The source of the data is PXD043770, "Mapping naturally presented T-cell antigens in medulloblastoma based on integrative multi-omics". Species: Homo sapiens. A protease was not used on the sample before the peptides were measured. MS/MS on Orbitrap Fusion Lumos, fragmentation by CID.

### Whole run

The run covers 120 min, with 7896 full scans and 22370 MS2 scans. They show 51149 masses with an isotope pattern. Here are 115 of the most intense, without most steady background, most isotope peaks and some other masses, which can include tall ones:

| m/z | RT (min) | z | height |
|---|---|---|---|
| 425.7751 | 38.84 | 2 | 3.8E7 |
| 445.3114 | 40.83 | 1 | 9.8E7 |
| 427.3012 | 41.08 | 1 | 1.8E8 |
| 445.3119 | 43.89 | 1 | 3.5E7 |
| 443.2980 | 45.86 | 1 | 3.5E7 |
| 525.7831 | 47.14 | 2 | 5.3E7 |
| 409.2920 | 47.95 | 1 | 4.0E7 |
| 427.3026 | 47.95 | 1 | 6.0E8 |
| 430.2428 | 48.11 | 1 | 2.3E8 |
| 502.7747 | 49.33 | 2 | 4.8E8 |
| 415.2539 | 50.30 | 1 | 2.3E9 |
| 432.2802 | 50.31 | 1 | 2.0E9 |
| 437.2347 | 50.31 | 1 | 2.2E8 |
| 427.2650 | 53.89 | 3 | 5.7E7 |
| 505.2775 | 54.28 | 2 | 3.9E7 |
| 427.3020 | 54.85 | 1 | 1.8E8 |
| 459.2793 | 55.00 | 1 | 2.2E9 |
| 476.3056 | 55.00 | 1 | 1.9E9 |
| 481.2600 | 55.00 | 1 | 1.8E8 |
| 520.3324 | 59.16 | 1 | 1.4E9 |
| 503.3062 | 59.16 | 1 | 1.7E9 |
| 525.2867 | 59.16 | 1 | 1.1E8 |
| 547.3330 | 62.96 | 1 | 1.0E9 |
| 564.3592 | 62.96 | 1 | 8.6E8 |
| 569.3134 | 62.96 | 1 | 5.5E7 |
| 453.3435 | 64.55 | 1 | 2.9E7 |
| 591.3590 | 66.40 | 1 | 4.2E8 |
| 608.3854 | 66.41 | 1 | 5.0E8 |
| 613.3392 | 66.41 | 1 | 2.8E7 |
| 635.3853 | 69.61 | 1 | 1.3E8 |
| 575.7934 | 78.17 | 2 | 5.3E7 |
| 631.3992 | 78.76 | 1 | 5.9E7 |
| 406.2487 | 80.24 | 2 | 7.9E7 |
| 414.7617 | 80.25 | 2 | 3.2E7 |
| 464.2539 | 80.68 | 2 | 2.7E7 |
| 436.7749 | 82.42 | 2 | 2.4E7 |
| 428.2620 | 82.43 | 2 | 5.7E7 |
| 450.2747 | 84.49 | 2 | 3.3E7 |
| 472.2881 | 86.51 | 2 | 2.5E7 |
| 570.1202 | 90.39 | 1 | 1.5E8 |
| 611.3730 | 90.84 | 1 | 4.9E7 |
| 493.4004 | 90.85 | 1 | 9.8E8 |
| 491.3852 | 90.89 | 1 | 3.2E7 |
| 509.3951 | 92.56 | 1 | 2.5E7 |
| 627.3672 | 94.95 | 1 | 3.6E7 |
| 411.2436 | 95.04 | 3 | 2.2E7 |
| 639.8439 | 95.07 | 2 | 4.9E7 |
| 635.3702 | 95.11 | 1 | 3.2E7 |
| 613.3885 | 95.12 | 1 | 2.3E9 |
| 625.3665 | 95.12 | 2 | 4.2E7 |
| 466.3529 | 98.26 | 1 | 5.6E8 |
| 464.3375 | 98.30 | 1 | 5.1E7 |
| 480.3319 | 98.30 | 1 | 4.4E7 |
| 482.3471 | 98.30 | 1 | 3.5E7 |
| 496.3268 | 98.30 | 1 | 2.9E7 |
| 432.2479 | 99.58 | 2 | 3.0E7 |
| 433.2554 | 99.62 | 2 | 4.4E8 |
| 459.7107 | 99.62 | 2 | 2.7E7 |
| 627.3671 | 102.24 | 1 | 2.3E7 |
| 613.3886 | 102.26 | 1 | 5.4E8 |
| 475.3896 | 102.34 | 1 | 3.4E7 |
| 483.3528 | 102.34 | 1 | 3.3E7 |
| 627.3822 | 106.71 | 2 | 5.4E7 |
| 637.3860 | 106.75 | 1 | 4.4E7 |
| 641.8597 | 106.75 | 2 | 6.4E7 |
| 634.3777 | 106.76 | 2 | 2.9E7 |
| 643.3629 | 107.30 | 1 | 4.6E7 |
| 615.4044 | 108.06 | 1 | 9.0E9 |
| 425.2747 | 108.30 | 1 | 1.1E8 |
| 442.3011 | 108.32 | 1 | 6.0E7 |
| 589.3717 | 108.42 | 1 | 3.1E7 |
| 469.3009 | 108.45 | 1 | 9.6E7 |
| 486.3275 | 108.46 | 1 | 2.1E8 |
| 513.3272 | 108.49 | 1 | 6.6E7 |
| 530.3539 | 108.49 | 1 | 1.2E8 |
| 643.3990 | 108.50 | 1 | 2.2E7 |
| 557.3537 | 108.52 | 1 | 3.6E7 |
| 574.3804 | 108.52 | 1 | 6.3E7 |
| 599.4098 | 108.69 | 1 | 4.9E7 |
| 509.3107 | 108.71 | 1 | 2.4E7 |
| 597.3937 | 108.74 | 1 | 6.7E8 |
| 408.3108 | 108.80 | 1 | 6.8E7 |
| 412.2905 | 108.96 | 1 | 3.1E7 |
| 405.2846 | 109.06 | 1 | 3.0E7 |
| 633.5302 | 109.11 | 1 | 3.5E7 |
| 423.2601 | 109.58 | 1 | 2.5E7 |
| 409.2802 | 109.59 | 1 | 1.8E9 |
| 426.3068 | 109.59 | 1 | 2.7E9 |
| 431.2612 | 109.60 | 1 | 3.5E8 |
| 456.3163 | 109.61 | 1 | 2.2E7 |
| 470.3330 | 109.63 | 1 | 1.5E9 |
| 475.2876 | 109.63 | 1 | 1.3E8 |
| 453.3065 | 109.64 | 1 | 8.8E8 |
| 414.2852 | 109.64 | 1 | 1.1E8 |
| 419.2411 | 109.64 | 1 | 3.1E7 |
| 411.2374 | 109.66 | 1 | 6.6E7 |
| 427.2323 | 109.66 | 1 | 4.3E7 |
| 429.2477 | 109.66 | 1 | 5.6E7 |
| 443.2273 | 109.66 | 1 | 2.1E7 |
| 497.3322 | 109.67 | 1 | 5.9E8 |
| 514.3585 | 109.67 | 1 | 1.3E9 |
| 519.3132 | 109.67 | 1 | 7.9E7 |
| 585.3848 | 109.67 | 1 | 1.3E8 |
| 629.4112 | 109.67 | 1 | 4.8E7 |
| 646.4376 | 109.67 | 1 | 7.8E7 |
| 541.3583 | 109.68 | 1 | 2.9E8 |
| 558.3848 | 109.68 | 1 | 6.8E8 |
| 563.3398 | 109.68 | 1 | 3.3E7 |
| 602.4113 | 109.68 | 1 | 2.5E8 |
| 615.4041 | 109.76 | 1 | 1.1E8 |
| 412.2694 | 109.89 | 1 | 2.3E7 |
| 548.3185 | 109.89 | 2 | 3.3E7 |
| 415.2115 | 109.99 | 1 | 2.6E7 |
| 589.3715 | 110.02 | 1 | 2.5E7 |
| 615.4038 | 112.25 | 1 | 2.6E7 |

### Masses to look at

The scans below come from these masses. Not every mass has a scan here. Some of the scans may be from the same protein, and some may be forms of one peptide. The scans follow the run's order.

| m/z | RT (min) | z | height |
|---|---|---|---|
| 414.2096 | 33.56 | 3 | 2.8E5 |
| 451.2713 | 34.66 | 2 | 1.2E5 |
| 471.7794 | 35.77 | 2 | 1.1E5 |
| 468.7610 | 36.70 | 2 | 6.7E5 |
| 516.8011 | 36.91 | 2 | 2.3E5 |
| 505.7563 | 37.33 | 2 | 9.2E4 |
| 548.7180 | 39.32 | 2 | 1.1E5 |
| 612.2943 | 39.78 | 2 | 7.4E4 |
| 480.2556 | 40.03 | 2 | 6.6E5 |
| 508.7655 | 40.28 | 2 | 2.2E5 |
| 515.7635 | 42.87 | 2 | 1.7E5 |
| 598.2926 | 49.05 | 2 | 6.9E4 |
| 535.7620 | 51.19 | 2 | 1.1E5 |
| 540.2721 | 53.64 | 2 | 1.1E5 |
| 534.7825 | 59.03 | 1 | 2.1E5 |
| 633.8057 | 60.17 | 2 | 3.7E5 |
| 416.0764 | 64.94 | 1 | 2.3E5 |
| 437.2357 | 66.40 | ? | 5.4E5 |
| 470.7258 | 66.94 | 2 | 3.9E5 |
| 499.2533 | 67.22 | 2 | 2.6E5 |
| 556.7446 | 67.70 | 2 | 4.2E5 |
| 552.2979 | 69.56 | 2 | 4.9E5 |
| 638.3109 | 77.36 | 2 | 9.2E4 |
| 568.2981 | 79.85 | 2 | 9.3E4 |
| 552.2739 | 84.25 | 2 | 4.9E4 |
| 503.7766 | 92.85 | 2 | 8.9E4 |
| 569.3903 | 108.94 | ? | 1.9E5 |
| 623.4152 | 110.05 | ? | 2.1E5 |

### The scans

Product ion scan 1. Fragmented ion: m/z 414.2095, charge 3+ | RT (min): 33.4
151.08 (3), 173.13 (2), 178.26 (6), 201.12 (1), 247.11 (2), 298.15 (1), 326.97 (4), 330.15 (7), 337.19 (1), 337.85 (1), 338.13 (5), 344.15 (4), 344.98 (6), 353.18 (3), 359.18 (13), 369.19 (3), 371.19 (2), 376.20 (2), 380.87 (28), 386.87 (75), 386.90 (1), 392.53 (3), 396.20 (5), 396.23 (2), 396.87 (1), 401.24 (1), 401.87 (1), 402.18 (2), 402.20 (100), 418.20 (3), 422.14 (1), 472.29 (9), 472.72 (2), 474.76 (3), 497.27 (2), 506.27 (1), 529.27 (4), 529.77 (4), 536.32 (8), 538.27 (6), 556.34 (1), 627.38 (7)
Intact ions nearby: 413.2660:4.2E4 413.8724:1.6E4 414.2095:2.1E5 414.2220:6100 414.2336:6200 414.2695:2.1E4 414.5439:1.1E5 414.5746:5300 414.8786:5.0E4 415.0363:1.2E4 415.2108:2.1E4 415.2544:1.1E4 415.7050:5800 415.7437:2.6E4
Annotated peaks:
y5^2+ 337.19
b5-H2O^2+ 344.15
y8^3+ 371.19
y6^2+ 401.24
b3-H2O 422.14
b7-H2O^2+ 472.72
y7^2+ 474.76
b8-H2O^2+ 529.27
b8-H2O^2+ isotope 529.77
y4 536.32
b8^2+ 538.27
Assignment: EYM[+15.9949]KHTRLF
Estimated probability: 90%

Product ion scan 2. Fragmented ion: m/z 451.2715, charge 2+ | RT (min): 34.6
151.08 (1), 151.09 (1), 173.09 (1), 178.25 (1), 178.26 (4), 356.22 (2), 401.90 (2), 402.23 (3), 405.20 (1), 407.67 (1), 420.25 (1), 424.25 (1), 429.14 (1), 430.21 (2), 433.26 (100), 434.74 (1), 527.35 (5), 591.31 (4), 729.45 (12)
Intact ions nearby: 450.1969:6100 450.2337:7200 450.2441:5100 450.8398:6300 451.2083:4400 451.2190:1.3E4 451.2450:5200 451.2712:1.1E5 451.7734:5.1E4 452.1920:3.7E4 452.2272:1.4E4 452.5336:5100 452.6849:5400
Annotated peaks:
b2 173.09
y7-H2O^2+ 356.22
y5 527.35
y7 729.45
Assignment: ATTTPIIGK
Estimated probability: 90%

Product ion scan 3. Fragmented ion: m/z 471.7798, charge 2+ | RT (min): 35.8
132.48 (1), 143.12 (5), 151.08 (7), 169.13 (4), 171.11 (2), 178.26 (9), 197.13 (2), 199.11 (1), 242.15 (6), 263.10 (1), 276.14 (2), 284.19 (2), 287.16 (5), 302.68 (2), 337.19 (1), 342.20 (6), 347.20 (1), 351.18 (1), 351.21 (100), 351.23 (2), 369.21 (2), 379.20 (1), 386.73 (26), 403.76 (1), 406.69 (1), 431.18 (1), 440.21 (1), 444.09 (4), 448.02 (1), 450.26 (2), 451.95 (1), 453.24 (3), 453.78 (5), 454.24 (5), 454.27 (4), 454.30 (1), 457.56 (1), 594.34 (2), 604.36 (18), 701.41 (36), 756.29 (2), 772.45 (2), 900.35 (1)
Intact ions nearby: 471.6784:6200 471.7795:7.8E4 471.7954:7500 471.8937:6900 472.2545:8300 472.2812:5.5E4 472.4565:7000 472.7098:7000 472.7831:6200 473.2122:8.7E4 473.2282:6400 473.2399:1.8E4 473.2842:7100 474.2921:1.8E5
Annotated peaks: none made
Assignment: no confident match

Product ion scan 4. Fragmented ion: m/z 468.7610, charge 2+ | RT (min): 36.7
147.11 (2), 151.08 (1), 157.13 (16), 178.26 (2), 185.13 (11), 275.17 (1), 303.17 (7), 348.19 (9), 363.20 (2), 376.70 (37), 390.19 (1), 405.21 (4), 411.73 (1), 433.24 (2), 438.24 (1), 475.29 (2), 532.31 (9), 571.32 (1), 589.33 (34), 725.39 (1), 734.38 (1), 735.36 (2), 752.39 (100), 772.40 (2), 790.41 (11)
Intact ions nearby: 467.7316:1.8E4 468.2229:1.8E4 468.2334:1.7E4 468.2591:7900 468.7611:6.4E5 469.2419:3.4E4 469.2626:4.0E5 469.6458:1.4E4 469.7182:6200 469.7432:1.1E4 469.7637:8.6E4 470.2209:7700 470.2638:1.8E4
Annotated peaks:
y1 147.11
a2 157.13
b2 185.13
y2 275.17
b3 348.19
y7^2+ 376.70
b4 405.21
y8^2+ 433.24
y4 475.29
y5 532.31
y6-H2O 571.32
y6 589.33
y7-H2O 734.38
y7-NH3 735.36
y7 752.39
b8-H2O 772.40
b8 790.41
Assignment: ALYGGSLQK
Estimated probability: 99%

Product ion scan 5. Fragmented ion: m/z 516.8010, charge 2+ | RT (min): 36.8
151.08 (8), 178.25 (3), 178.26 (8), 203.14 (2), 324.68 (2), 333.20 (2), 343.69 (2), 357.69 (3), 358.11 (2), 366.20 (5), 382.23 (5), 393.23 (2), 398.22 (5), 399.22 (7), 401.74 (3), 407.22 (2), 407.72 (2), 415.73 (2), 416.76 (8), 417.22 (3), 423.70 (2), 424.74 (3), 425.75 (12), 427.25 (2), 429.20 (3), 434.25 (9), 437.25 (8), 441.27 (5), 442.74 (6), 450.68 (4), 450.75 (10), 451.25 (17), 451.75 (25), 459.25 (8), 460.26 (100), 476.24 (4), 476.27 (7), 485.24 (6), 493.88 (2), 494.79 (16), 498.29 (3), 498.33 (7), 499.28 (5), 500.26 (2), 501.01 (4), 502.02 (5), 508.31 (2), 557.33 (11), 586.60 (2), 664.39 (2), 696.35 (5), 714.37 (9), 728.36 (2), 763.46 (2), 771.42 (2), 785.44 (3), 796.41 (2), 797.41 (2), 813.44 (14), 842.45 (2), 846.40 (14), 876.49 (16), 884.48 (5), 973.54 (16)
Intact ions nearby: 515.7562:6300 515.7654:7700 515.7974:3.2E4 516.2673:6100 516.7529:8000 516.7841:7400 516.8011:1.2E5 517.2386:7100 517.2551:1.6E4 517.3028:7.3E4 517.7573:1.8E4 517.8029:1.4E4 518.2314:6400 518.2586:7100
Annotated peaks: none made
Assignment: unknown

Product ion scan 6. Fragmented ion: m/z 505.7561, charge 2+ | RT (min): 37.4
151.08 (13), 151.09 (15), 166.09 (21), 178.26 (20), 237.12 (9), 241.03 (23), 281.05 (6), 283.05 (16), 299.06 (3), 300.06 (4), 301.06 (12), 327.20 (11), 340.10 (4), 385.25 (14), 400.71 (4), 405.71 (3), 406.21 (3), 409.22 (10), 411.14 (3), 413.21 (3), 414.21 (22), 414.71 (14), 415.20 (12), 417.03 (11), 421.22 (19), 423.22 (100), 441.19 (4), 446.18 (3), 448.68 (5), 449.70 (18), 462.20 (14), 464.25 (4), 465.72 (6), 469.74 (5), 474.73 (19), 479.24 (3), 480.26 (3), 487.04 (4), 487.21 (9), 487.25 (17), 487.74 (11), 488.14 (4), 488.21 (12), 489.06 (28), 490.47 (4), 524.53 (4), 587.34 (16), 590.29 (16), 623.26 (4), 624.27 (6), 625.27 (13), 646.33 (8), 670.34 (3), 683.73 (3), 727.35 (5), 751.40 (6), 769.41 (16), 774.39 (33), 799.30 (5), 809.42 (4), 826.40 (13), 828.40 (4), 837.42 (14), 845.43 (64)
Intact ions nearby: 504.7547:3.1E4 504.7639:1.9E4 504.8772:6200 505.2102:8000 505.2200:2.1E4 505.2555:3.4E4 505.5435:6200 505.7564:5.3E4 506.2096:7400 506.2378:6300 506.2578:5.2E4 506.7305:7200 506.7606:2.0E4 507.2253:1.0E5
Annotated peaks:
y1 166.09
y2 237.12
b8-H2O^2+ 414.21
b8-NH3^2+ 414.71
b4 421.22
b8^2+ 423.22
y5 590.29
b6 646.33
y6 727.35
b7 774.39
b8-NH3 828.40
b8 845.43
Assignment: SPVHPQQAF
Estimated probability: 99%

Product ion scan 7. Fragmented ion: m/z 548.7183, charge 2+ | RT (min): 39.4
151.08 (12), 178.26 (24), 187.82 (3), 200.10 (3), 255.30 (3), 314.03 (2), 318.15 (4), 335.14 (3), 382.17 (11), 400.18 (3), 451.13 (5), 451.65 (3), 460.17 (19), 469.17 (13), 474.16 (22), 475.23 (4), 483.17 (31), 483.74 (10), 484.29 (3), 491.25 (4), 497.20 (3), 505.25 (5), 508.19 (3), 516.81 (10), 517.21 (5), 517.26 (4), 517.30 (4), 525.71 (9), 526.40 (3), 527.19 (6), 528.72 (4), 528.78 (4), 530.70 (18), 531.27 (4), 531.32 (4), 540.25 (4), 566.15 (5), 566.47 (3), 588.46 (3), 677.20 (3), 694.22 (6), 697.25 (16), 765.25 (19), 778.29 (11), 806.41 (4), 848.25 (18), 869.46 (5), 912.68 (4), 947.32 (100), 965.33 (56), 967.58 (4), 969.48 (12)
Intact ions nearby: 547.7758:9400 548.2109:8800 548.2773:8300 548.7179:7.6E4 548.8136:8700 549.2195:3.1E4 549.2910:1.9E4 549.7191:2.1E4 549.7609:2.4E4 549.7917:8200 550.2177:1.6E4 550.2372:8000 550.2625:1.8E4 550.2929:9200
Annotated peaks: none made
Assignment: not identified

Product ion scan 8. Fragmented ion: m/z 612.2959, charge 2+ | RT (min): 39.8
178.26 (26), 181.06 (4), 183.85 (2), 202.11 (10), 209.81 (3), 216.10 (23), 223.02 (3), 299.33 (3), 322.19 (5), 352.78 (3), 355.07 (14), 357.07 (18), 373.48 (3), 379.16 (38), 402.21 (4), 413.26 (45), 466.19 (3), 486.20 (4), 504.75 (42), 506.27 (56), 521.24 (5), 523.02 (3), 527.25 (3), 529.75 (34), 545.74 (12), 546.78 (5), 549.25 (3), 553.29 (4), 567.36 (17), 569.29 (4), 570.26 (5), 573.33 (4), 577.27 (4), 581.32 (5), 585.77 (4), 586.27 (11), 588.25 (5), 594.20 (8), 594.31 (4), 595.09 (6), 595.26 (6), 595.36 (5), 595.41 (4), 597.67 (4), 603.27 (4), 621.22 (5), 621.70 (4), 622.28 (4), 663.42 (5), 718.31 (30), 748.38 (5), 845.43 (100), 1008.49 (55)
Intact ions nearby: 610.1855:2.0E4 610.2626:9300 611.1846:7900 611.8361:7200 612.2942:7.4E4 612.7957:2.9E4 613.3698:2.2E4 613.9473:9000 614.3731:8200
Annotated peaks:
b2 216.10
y2 322.19
b3 379.16
y8^2+ 504.75
y4 506.27
b9-NH3^2+ 521.24
b9^2+ 529.75
b6 718.31
y6 748.38
y7 845.43
y8 1008.49
Assignment: SQYPNQPSRF
Estimated probability: 99%

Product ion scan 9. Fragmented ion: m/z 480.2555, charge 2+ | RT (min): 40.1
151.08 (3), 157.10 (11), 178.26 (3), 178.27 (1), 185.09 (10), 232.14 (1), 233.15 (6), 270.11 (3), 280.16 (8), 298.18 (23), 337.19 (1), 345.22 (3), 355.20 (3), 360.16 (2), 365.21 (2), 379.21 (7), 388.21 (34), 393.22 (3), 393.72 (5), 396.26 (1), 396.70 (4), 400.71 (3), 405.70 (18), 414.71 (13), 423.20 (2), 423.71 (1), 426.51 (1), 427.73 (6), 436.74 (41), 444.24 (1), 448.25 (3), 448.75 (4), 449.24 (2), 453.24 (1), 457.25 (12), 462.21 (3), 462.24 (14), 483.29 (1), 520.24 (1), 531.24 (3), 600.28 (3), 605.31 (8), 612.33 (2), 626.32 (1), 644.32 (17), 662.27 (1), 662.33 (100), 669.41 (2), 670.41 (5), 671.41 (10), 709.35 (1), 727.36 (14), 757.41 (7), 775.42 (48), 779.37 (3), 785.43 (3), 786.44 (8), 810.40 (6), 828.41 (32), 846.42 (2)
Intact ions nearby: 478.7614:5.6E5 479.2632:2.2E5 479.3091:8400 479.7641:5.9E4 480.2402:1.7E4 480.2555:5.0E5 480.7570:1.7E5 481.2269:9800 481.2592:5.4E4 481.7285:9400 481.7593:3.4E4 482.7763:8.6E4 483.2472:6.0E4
Annotated peaks:
a2 157.10
b2 185.09
y2 233.15
b3-H2O 280.16
b3 298.18
b4-H2O 337.19
b4 355.20
y7-H2O^2+ 379.21
y7^2+ 388.21
internal PLGK 396.26
b8-H2O^2+ 405.70
b8^2+ 414.71
y8-H2O^2+ 427.73
y8^2+ 436.74
b5 483.29
y5 605.31
b6 612.33
y6-H2O 644.32
y6 662.33
b7-H2O 709.35
b7 727.36
y7-H2O 757.41
y7 775.42
b8-H2O 810.40
b8 828.41
Assignment: SPLGKEDTL
Estimated probability: 99%

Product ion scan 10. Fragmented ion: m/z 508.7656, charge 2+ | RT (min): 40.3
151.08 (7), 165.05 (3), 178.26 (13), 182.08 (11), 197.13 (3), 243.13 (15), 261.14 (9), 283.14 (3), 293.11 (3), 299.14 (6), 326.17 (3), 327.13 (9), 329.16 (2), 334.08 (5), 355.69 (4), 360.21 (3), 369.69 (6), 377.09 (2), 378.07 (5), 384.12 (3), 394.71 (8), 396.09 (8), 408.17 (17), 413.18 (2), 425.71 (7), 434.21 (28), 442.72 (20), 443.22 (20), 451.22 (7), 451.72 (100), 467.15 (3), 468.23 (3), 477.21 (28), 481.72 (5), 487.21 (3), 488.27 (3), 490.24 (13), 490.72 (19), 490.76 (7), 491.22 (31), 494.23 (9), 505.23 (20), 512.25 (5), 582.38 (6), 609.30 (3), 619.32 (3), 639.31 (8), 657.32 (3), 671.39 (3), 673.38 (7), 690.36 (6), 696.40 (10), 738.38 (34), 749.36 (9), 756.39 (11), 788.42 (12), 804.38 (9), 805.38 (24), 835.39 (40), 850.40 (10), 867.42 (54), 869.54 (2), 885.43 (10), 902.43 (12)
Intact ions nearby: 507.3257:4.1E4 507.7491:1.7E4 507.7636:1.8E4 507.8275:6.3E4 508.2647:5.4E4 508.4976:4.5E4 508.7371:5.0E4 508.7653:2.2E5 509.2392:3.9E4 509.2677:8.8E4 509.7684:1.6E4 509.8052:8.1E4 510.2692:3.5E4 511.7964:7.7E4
Annotated peaks:
y2-H2O 243.13
y2 261.14
b6^2+ 329.16
y3 360.21
b7-H2O^2+ 369.69
y7^2+ 394.71
b8-H2O^2+ 434.21
b8^2+ 443.22
y4 488.27
b6-H2O 639.31
b6 657.32
y6 673.38
b7-H2O 738.38
b7 756.39
y7 788.42
b8-H2O 867.42
b8 885.43
Assignment: EVDGKQVEL
Estimated probability: 99%
Likely interfering peptide: VPNSNPPEY [z=2] - y1 182.08, b2 197.13, y3 408.17, y4 505.23, b5 512.25, b6 609.30, b8 835.39

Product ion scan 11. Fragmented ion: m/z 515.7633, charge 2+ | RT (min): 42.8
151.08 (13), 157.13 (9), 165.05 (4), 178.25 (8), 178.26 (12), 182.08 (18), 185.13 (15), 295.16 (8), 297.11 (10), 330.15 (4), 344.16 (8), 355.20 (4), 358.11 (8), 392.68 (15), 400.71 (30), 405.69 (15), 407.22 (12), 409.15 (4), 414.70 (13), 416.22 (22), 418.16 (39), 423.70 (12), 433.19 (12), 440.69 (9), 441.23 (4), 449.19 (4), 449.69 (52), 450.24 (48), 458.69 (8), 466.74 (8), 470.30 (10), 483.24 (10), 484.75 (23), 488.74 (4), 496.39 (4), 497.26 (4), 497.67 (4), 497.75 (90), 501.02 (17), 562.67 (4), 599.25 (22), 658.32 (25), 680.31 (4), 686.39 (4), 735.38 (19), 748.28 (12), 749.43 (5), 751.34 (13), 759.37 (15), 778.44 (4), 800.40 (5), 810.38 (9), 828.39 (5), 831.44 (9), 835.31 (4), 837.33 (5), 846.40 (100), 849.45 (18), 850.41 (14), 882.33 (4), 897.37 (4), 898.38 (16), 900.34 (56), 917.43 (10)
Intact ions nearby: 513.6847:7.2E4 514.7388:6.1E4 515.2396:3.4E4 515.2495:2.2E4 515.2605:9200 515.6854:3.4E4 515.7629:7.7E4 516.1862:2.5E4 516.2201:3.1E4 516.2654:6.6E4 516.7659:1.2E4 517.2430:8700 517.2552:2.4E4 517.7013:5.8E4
Annotated peaks:
a2 157.13
y1 182.08
b2 185.13
y2 295.16
b4-H2O 355.20
y7-H2O^2+ 414.70
b8-H2O^2+ 416.22
y7^2+ 423.70
y5 658.32
y6 759.37
y7-H2O 828.39
b8-H2O 831.44
y7 846.40
b8 849.45
y8 917.43
Assignment: IASTPHELY
Estimated probability: 99%

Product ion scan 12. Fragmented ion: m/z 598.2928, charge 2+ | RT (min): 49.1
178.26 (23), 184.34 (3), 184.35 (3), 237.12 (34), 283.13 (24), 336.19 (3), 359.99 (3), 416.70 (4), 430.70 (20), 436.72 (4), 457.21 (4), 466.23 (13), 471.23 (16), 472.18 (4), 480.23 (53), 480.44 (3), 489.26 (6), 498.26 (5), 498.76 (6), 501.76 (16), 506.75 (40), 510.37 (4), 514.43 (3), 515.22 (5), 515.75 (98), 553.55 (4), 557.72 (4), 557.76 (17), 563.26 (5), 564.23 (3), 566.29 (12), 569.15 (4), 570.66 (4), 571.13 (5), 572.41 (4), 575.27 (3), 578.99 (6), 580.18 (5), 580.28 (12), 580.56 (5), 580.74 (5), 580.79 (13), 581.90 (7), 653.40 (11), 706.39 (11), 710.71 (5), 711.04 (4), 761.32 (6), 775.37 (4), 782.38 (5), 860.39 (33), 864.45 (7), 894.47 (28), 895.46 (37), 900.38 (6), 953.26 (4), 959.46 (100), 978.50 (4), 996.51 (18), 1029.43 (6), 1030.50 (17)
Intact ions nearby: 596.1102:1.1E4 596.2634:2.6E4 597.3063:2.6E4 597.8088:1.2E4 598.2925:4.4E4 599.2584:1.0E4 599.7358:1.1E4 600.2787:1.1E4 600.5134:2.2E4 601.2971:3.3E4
Annotated peaks:
y2 237.12
y3 336.19
b8^2+ 430.70
b9-H2O^2+ 471.23
b5-H2O 472.18
b9^2+ 480.23
b10-H2O^2+ 506.75
b10^2+ 515.75
parent-CH4SO^2+ 566.29
y6 706.39
b7 761.32
b8 860.39
y8 864.45
b9-CH4SO 895.46
b9 959.46
b10 1030.50
Assignment: SPM[+15.9949]SADRVVAF
Estimated probability: 99%

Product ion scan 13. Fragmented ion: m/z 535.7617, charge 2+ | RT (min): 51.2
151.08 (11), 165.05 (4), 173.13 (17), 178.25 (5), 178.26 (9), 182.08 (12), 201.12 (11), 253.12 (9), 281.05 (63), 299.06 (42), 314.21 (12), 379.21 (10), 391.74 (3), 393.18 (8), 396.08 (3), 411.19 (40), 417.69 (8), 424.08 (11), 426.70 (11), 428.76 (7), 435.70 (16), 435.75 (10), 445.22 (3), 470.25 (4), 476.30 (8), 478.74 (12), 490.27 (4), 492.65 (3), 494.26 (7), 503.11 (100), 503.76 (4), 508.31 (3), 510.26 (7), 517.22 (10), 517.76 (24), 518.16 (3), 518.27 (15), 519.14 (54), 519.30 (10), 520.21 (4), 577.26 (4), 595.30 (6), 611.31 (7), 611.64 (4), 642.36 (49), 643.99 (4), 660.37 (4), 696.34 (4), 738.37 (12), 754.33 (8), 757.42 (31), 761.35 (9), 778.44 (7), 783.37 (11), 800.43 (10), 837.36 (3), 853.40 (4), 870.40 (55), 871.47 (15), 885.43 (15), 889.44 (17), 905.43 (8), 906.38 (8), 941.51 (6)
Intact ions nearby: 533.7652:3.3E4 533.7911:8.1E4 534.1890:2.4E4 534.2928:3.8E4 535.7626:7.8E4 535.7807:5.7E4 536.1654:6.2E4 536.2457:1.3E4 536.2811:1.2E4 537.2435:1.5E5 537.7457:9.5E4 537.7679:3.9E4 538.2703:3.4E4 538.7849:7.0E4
Annotated peaks:
y1 182.08
b8^2+ 445.22
y8^2+ 478.74
y4 510.26
y6 738.37
b7 761.35
y7 885.43
b8 889.44
Assignment: NAFEVAEKY
Estimated probability: 90%
Likely interfering peptide: EAFKAIGTAY [z=2] - y2 253.12, y4 411.19, y6 595.30, b6 660.37, y9 941.51

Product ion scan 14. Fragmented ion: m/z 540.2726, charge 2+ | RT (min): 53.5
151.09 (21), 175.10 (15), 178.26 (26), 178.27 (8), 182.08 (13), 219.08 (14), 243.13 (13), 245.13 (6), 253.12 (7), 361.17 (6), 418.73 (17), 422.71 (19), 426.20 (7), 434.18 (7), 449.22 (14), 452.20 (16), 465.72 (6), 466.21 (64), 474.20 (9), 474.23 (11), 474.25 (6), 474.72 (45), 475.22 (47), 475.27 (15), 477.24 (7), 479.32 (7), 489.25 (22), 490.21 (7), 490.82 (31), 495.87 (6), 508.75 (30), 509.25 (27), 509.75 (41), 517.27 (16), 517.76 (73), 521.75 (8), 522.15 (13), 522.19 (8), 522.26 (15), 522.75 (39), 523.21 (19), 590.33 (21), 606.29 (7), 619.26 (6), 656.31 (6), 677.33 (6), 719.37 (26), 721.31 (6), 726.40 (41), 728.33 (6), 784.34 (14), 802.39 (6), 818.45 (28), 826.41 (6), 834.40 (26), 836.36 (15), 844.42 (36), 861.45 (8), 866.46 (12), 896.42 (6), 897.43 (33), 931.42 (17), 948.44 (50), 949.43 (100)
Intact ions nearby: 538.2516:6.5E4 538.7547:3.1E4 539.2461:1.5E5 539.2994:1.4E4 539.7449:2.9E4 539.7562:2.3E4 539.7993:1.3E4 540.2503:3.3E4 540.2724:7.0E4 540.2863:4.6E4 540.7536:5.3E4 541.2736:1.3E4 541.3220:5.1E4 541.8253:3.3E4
Annotated peaks:
y3 361.17
y7-H2O^2+ 426.20
b8-H2O^2+ 465.72
b8-NH3^2+ 466.21
b8^2+ 474.72
y8-NH3^2+ 475.22
internal PHIE 477.24
y4 490.21
b5 590.33
internal PHIEE 606.29
y5 619.26
b6 719.37
internal PHIEED 721.31
b7 834.40
b8-NH3 931.42
b8 948.44
y8-NH3 949.43
Assignment: LPHIEEDNL
Estimated probability: 99%

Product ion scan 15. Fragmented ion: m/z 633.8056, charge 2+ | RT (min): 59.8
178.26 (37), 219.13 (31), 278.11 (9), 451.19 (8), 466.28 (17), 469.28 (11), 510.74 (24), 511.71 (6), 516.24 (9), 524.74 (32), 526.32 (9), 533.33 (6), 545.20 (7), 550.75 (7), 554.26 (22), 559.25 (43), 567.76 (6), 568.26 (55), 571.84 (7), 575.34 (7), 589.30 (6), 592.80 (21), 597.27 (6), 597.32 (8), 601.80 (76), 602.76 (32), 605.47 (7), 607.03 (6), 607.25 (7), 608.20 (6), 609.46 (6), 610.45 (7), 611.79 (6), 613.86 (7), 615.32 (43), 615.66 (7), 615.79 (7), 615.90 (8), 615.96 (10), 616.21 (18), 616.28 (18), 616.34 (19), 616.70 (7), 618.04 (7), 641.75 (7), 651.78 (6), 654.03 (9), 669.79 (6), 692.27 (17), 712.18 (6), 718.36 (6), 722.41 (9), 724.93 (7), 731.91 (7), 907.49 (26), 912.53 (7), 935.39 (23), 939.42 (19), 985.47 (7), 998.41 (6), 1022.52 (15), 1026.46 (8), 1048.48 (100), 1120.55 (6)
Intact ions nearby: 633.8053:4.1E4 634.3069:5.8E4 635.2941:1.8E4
Annotated peaks:
y2 219.13
b9^2+ 524.74
b5 545.20
b10-H2O^2+ 559.25
b10^2+ 568.26
y5 575.34
parent-CH4SO^2+ 601.80
b6 692.27
y6 722.41
y8 907.49
b8 935.39
y9 1022.52
b9 1048.48
Assignment: M[+15.9949]PDGQFKDISL
Estimated probability: 99%

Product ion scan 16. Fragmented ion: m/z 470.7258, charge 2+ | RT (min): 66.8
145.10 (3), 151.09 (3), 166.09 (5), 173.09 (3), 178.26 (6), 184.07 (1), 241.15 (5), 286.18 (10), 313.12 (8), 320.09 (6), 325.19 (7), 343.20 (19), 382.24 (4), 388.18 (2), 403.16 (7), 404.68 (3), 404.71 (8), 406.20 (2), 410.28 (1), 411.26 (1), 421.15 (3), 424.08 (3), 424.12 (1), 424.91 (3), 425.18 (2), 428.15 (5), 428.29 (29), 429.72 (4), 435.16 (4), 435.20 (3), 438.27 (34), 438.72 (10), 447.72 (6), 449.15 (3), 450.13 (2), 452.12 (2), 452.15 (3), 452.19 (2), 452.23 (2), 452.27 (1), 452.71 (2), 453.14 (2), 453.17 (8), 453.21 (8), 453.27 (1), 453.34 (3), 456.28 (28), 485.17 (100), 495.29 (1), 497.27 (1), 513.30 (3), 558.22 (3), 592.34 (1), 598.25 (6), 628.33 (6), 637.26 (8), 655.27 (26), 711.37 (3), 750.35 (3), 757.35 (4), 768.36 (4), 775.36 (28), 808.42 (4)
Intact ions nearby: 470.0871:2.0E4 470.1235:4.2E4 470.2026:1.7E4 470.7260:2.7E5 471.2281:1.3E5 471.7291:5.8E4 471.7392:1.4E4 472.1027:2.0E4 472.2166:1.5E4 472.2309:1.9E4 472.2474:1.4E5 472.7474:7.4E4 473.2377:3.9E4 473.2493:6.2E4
Annotated peaks:
a2 145.10
y1 166.09
b2 173.09
b3 286.18
y2 313.12
internal GDM[+15.9949] 320.09
b4-H2O 325.19
b4 343.20
y3 428.15
a5 428.29
b5-H2O 438.27
parent-CH4SO^2+ 438.72
b5 456.28
y4 485.17
b6-H2O 495.29
b6 513.30
y5 598.25
b7 628.33
y6-H2O 637.26
y6 655.27
y7-H2O 750.35
b8-H2O 757.35
y7 768.36
b8 775.36
Assignment: TAIGIGDM[+15.9949]F
Estimated probability: 99%
Likely interfering peptide: MPDVDLHL [z=2] - y3 382.24, y4 497.27, b5 558.22, y6 711.37, y7 808.42

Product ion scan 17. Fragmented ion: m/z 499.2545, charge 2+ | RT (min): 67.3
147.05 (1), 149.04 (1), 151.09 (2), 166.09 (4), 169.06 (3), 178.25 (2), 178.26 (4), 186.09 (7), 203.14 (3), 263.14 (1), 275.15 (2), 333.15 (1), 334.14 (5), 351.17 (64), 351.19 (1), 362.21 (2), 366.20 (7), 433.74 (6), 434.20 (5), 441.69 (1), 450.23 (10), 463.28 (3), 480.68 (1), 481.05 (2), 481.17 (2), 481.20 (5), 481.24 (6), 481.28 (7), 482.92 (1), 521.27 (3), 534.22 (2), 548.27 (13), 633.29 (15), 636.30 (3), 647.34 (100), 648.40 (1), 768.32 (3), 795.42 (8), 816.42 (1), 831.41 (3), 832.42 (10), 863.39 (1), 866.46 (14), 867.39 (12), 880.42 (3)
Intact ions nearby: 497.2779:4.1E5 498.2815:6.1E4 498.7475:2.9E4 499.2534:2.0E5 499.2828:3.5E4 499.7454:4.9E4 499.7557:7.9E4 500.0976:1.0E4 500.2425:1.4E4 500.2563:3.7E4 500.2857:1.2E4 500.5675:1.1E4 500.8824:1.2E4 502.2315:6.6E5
Annotated peaks:
y1 166.09
internal GQ 186.09
b2 263.14
y3-H2O 333.15
y3-NH3 334.14
y3 351.17
b3 362.21
y4 450.23
y5 521.27
b5 548.27
y6 636.30
b6 647.34
b8 832.42
y8-H2O 880.42
Assignment: VYVDAVGQF
Estimated probability: 99%

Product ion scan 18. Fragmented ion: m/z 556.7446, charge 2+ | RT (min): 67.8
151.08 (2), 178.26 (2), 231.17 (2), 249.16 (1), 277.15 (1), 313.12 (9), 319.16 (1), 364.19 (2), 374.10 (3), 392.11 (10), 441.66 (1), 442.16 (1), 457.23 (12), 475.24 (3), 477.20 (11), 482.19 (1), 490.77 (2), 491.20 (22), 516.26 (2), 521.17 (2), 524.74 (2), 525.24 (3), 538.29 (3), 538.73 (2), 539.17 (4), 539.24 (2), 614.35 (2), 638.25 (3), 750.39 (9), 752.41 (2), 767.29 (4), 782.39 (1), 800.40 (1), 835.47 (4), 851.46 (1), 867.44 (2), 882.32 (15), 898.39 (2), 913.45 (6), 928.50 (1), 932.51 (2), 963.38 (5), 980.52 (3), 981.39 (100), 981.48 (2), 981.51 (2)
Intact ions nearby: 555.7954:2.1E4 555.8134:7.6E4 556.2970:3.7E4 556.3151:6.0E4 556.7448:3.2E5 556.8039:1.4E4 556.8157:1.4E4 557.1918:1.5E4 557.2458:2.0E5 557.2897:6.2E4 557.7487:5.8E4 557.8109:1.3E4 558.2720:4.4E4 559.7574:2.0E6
Annotated peaks:
y2 231.17
internal DM[+15.9949]E-H2O 374.10
internal DM[+15.9949]E 392.11
y4-H2O 457.23
y4 475.24
parent-CH4SO^2+ 524.74
parent-CH4SO^2+ isotope 525.24
b5 638.25
b6 767.29
b7 882.32
b8-H2O 963.38
b8 981.39
Assignment: FIDDM[+15.9949]EDVL
Estimated probability: 99%

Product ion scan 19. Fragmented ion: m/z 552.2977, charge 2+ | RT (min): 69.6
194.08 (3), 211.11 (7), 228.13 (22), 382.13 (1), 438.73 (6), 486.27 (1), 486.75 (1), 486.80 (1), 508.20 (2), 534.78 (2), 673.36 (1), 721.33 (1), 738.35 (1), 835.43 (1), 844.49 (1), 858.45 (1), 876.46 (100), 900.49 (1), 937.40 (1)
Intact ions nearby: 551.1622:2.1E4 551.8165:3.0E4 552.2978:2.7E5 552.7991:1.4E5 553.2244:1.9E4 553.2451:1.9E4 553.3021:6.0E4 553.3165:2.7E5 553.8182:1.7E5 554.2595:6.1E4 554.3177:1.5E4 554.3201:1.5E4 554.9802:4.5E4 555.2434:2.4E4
Annotated peaks:
b2-NH3 211.11
b2 228.13
y7^2+ 438.73
b8^2+ 486.75
b7 835.43
y7-H2O 858.45
y7 876.46
Assignment: VQPSLFYHL
Estimated probability: 90%

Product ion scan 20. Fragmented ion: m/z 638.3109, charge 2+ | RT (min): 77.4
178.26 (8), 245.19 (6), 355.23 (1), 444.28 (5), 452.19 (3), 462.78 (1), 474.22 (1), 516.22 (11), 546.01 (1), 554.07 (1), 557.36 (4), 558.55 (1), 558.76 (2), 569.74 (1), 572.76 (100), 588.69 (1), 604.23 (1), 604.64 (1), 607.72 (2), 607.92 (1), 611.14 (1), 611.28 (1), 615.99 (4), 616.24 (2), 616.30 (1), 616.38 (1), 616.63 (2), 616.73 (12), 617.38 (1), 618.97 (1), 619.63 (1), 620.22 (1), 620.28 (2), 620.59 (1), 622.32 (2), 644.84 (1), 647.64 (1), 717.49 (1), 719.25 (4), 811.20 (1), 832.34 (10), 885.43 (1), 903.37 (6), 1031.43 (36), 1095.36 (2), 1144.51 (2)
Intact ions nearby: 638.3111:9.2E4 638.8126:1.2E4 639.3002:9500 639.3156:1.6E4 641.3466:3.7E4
Annotated peaks:
y2 245.19
y3-H2O 355.23
y4 444.28
y5 557.36
b6 719.25
b7 832.34
b8 903.37
b9 1031.43
b10 1144.51
Assignment: M[+15.9949]PESEEIAQLL
Estimated probability: 99%

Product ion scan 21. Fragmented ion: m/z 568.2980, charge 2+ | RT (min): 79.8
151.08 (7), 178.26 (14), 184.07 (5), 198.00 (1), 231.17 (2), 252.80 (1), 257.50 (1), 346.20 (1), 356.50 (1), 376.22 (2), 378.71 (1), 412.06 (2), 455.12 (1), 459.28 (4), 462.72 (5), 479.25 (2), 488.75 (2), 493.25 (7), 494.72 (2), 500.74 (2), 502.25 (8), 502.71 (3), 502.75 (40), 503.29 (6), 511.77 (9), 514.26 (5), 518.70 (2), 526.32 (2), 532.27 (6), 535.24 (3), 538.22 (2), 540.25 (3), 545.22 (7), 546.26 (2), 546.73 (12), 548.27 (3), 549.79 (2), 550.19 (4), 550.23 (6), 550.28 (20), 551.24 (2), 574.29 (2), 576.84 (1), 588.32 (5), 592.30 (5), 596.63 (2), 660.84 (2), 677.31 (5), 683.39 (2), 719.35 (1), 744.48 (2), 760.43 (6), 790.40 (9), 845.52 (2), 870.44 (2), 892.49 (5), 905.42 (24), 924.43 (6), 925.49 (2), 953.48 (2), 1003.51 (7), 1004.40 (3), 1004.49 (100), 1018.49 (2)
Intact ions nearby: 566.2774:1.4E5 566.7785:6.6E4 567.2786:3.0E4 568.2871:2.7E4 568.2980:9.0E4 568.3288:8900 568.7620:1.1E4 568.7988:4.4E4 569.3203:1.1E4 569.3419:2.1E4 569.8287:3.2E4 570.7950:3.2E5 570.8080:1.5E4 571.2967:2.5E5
Annotated peaks:
y2 231.17
y3 346.20
y4 459.28
b5 548.27
y5 588.32
b6 677.31
b7 790.40
b8 905.42
b9 1004.49
Assignment: LPSSYELDVL
Estimated probability: 90%
Not ruled out: LGFTEEVEVI (5%)
The fragments do not clearly separate these candidates.

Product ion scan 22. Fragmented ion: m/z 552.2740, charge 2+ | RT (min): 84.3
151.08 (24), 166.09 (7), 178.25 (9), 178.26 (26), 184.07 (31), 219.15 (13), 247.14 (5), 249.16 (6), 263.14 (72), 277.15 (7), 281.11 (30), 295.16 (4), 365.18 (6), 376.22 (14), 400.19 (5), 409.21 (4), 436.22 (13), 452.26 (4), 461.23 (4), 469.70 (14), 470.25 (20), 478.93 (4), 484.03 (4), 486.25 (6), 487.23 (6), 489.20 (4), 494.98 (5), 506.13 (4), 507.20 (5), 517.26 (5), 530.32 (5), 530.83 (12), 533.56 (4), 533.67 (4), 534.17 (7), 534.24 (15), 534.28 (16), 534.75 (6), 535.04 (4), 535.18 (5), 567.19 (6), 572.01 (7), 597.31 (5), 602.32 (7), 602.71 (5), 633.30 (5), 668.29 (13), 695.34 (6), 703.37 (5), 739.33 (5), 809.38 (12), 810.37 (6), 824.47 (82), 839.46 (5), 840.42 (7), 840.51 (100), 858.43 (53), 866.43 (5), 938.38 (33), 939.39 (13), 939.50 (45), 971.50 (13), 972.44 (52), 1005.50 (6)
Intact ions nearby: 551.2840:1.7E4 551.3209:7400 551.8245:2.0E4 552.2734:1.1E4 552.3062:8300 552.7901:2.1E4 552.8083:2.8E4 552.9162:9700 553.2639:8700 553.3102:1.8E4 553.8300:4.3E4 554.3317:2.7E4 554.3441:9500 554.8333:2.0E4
Annotated peaks:
a2 249.16
b2 277.15
y2 295.16
b3 376.22
y3 409.21
b6 695.34
b7 809.38
b8 972.44
Assignment: LYVGDFNYI
Estimated probability: 90%
Likely interfering peptide: EYDFIAAQF [z=2] - y1 166.09, y3 365.18, y4 436.22, b5 668.29, b6 739.33

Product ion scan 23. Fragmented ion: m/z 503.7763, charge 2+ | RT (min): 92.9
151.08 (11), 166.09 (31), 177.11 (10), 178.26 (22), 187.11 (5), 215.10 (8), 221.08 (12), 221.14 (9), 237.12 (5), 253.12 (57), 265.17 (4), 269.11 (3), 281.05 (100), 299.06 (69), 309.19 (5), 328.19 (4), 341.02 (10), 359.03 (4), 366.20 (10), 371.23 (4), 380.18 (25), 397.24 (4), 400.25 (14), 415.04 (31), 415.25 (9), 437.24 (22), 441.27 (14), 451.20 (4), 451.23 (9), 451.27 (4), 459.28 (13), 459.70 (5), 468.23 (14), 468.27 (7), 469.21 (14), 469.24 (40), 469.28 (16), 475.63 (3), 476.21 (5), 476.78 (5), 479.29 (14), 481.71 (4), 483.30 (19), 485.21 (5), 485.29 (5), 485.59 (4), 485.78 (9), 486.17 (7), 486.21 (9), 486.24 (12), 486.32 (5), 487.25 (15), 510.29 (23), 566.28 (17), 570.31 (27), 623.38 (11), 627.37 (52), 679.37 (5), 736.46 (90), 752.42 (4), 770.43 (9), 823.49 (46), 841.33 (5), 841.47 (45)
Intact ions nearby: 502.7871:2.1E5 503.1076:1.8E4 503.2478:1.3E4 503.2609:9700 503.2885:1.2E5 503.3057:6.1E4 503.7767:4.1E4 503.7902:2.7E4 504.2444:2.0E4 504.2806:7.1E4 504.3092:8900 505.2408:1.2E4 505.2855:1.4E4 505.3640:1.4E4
Annotated peaks:
y1 166.09
a2 187.11
b2 215.10
y2 237.12
b3 328.19
y4 437.24
b4 441.27
y5 566.28
b5 570.31
y6 679.37
b7-H2O 752.42
b7 770.43
b8 841.47
Assignment: DVLIESIAF
Estimated probability: 99%

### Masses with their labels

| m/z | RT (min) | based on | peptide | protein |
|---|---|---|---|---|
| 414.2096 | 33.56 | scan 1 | EYM[+15.9949]KHTRLF | FLII |
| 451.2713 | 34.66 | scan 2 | ATTTPIIGK | TENM2 |
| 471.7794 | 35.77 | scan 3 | unknown | - |
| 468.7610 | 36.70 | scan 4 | ALYGGSLQK | PGAP1 |
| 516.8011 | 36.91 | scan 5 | unknown | - |
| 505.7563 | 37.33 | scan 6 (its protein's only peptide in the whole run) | SPVHPQQAF | TIMP2 (rests on one peptide) |
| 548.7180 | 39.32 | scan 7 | unknown | - |
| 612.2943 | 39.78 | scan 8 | SQYPNQPSRF | NR2F1 |
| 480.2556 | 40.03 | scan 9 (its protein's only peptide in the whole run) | SPLGKEDTL | NUP205 (rests on one peptide) |
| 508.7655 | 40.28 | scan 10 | EVDGKQVEL | RHOA (or a close relative) |
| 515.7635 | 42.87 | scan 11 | IASTPHELY | COL6A2 |
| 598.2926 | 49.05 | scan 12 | SPM[+15.9949]SADRVVAF | NR2F1 (or a close relative) |
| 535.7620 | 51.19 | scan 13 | NAFEVAEKY | ACTN4 |
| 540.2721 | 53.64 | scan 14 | LPHIEEDNL | SEC63 |
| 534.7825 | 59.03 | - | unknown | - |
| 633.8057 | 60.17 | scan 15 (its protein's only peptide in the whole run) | M[+15.9949]PDGQFKDISL | PRDX1 (rests on one peptide) |
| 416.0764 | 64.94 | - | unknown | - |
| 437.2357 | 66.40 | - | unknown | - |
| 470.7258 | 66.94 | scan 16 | TAIGIGDM[+15.9949]F | COL6A2 |
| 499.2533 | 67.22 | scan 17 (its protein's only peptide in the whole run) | VYVDAVGQF | CEP104 (rests on one peptide) |
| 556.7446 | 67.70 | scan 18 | FIDDM[+15.9949]EDVL | COL6A2 |
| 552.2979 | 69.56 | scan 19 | VQPSLFYHL | MAP3K6 |
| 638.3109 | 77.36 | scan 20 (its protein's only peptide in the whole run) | M[+15.9949]PESEEIAQLL | CDK5RAP3 (rests on one peptide) |
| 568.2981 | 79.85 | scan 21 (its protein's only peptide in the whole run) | LPSSYELDVL | PCGF5 (rests on one peptide) |
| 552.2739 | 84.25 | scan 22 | LYVGDFNYI | TENM2 (or a close relative) |
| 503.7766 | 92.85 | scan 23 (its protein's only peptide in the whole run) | DVLIESIAF | TUT7 (rests on one peptide) |
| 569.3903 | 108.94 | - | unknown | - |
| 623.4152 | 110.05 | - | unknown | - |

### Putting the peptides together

- Scans 2 and 22: 2 peptides of Teneurin-2 (TENM2, Q9NT68). These scans cover residues 1251-1259 and 2562-2570 of its 2774 residues. 1 of the peptides could also come from a close relative.
- Scans 8 and 12: 2 peptides of COUP transcription factor 1 (NR2F1, P10589). These scans cover residues 285-295 and 358-367 of its 423 residues. 1 of the peptides could also come from a close relative.
- Scans 11, 16 and 18: 3 peptides of Collagen alpha-2(VI) chain (COL6A2, P12110). These scans cover residues 204-212, 755-763 and 797-805 of its 1019 residues.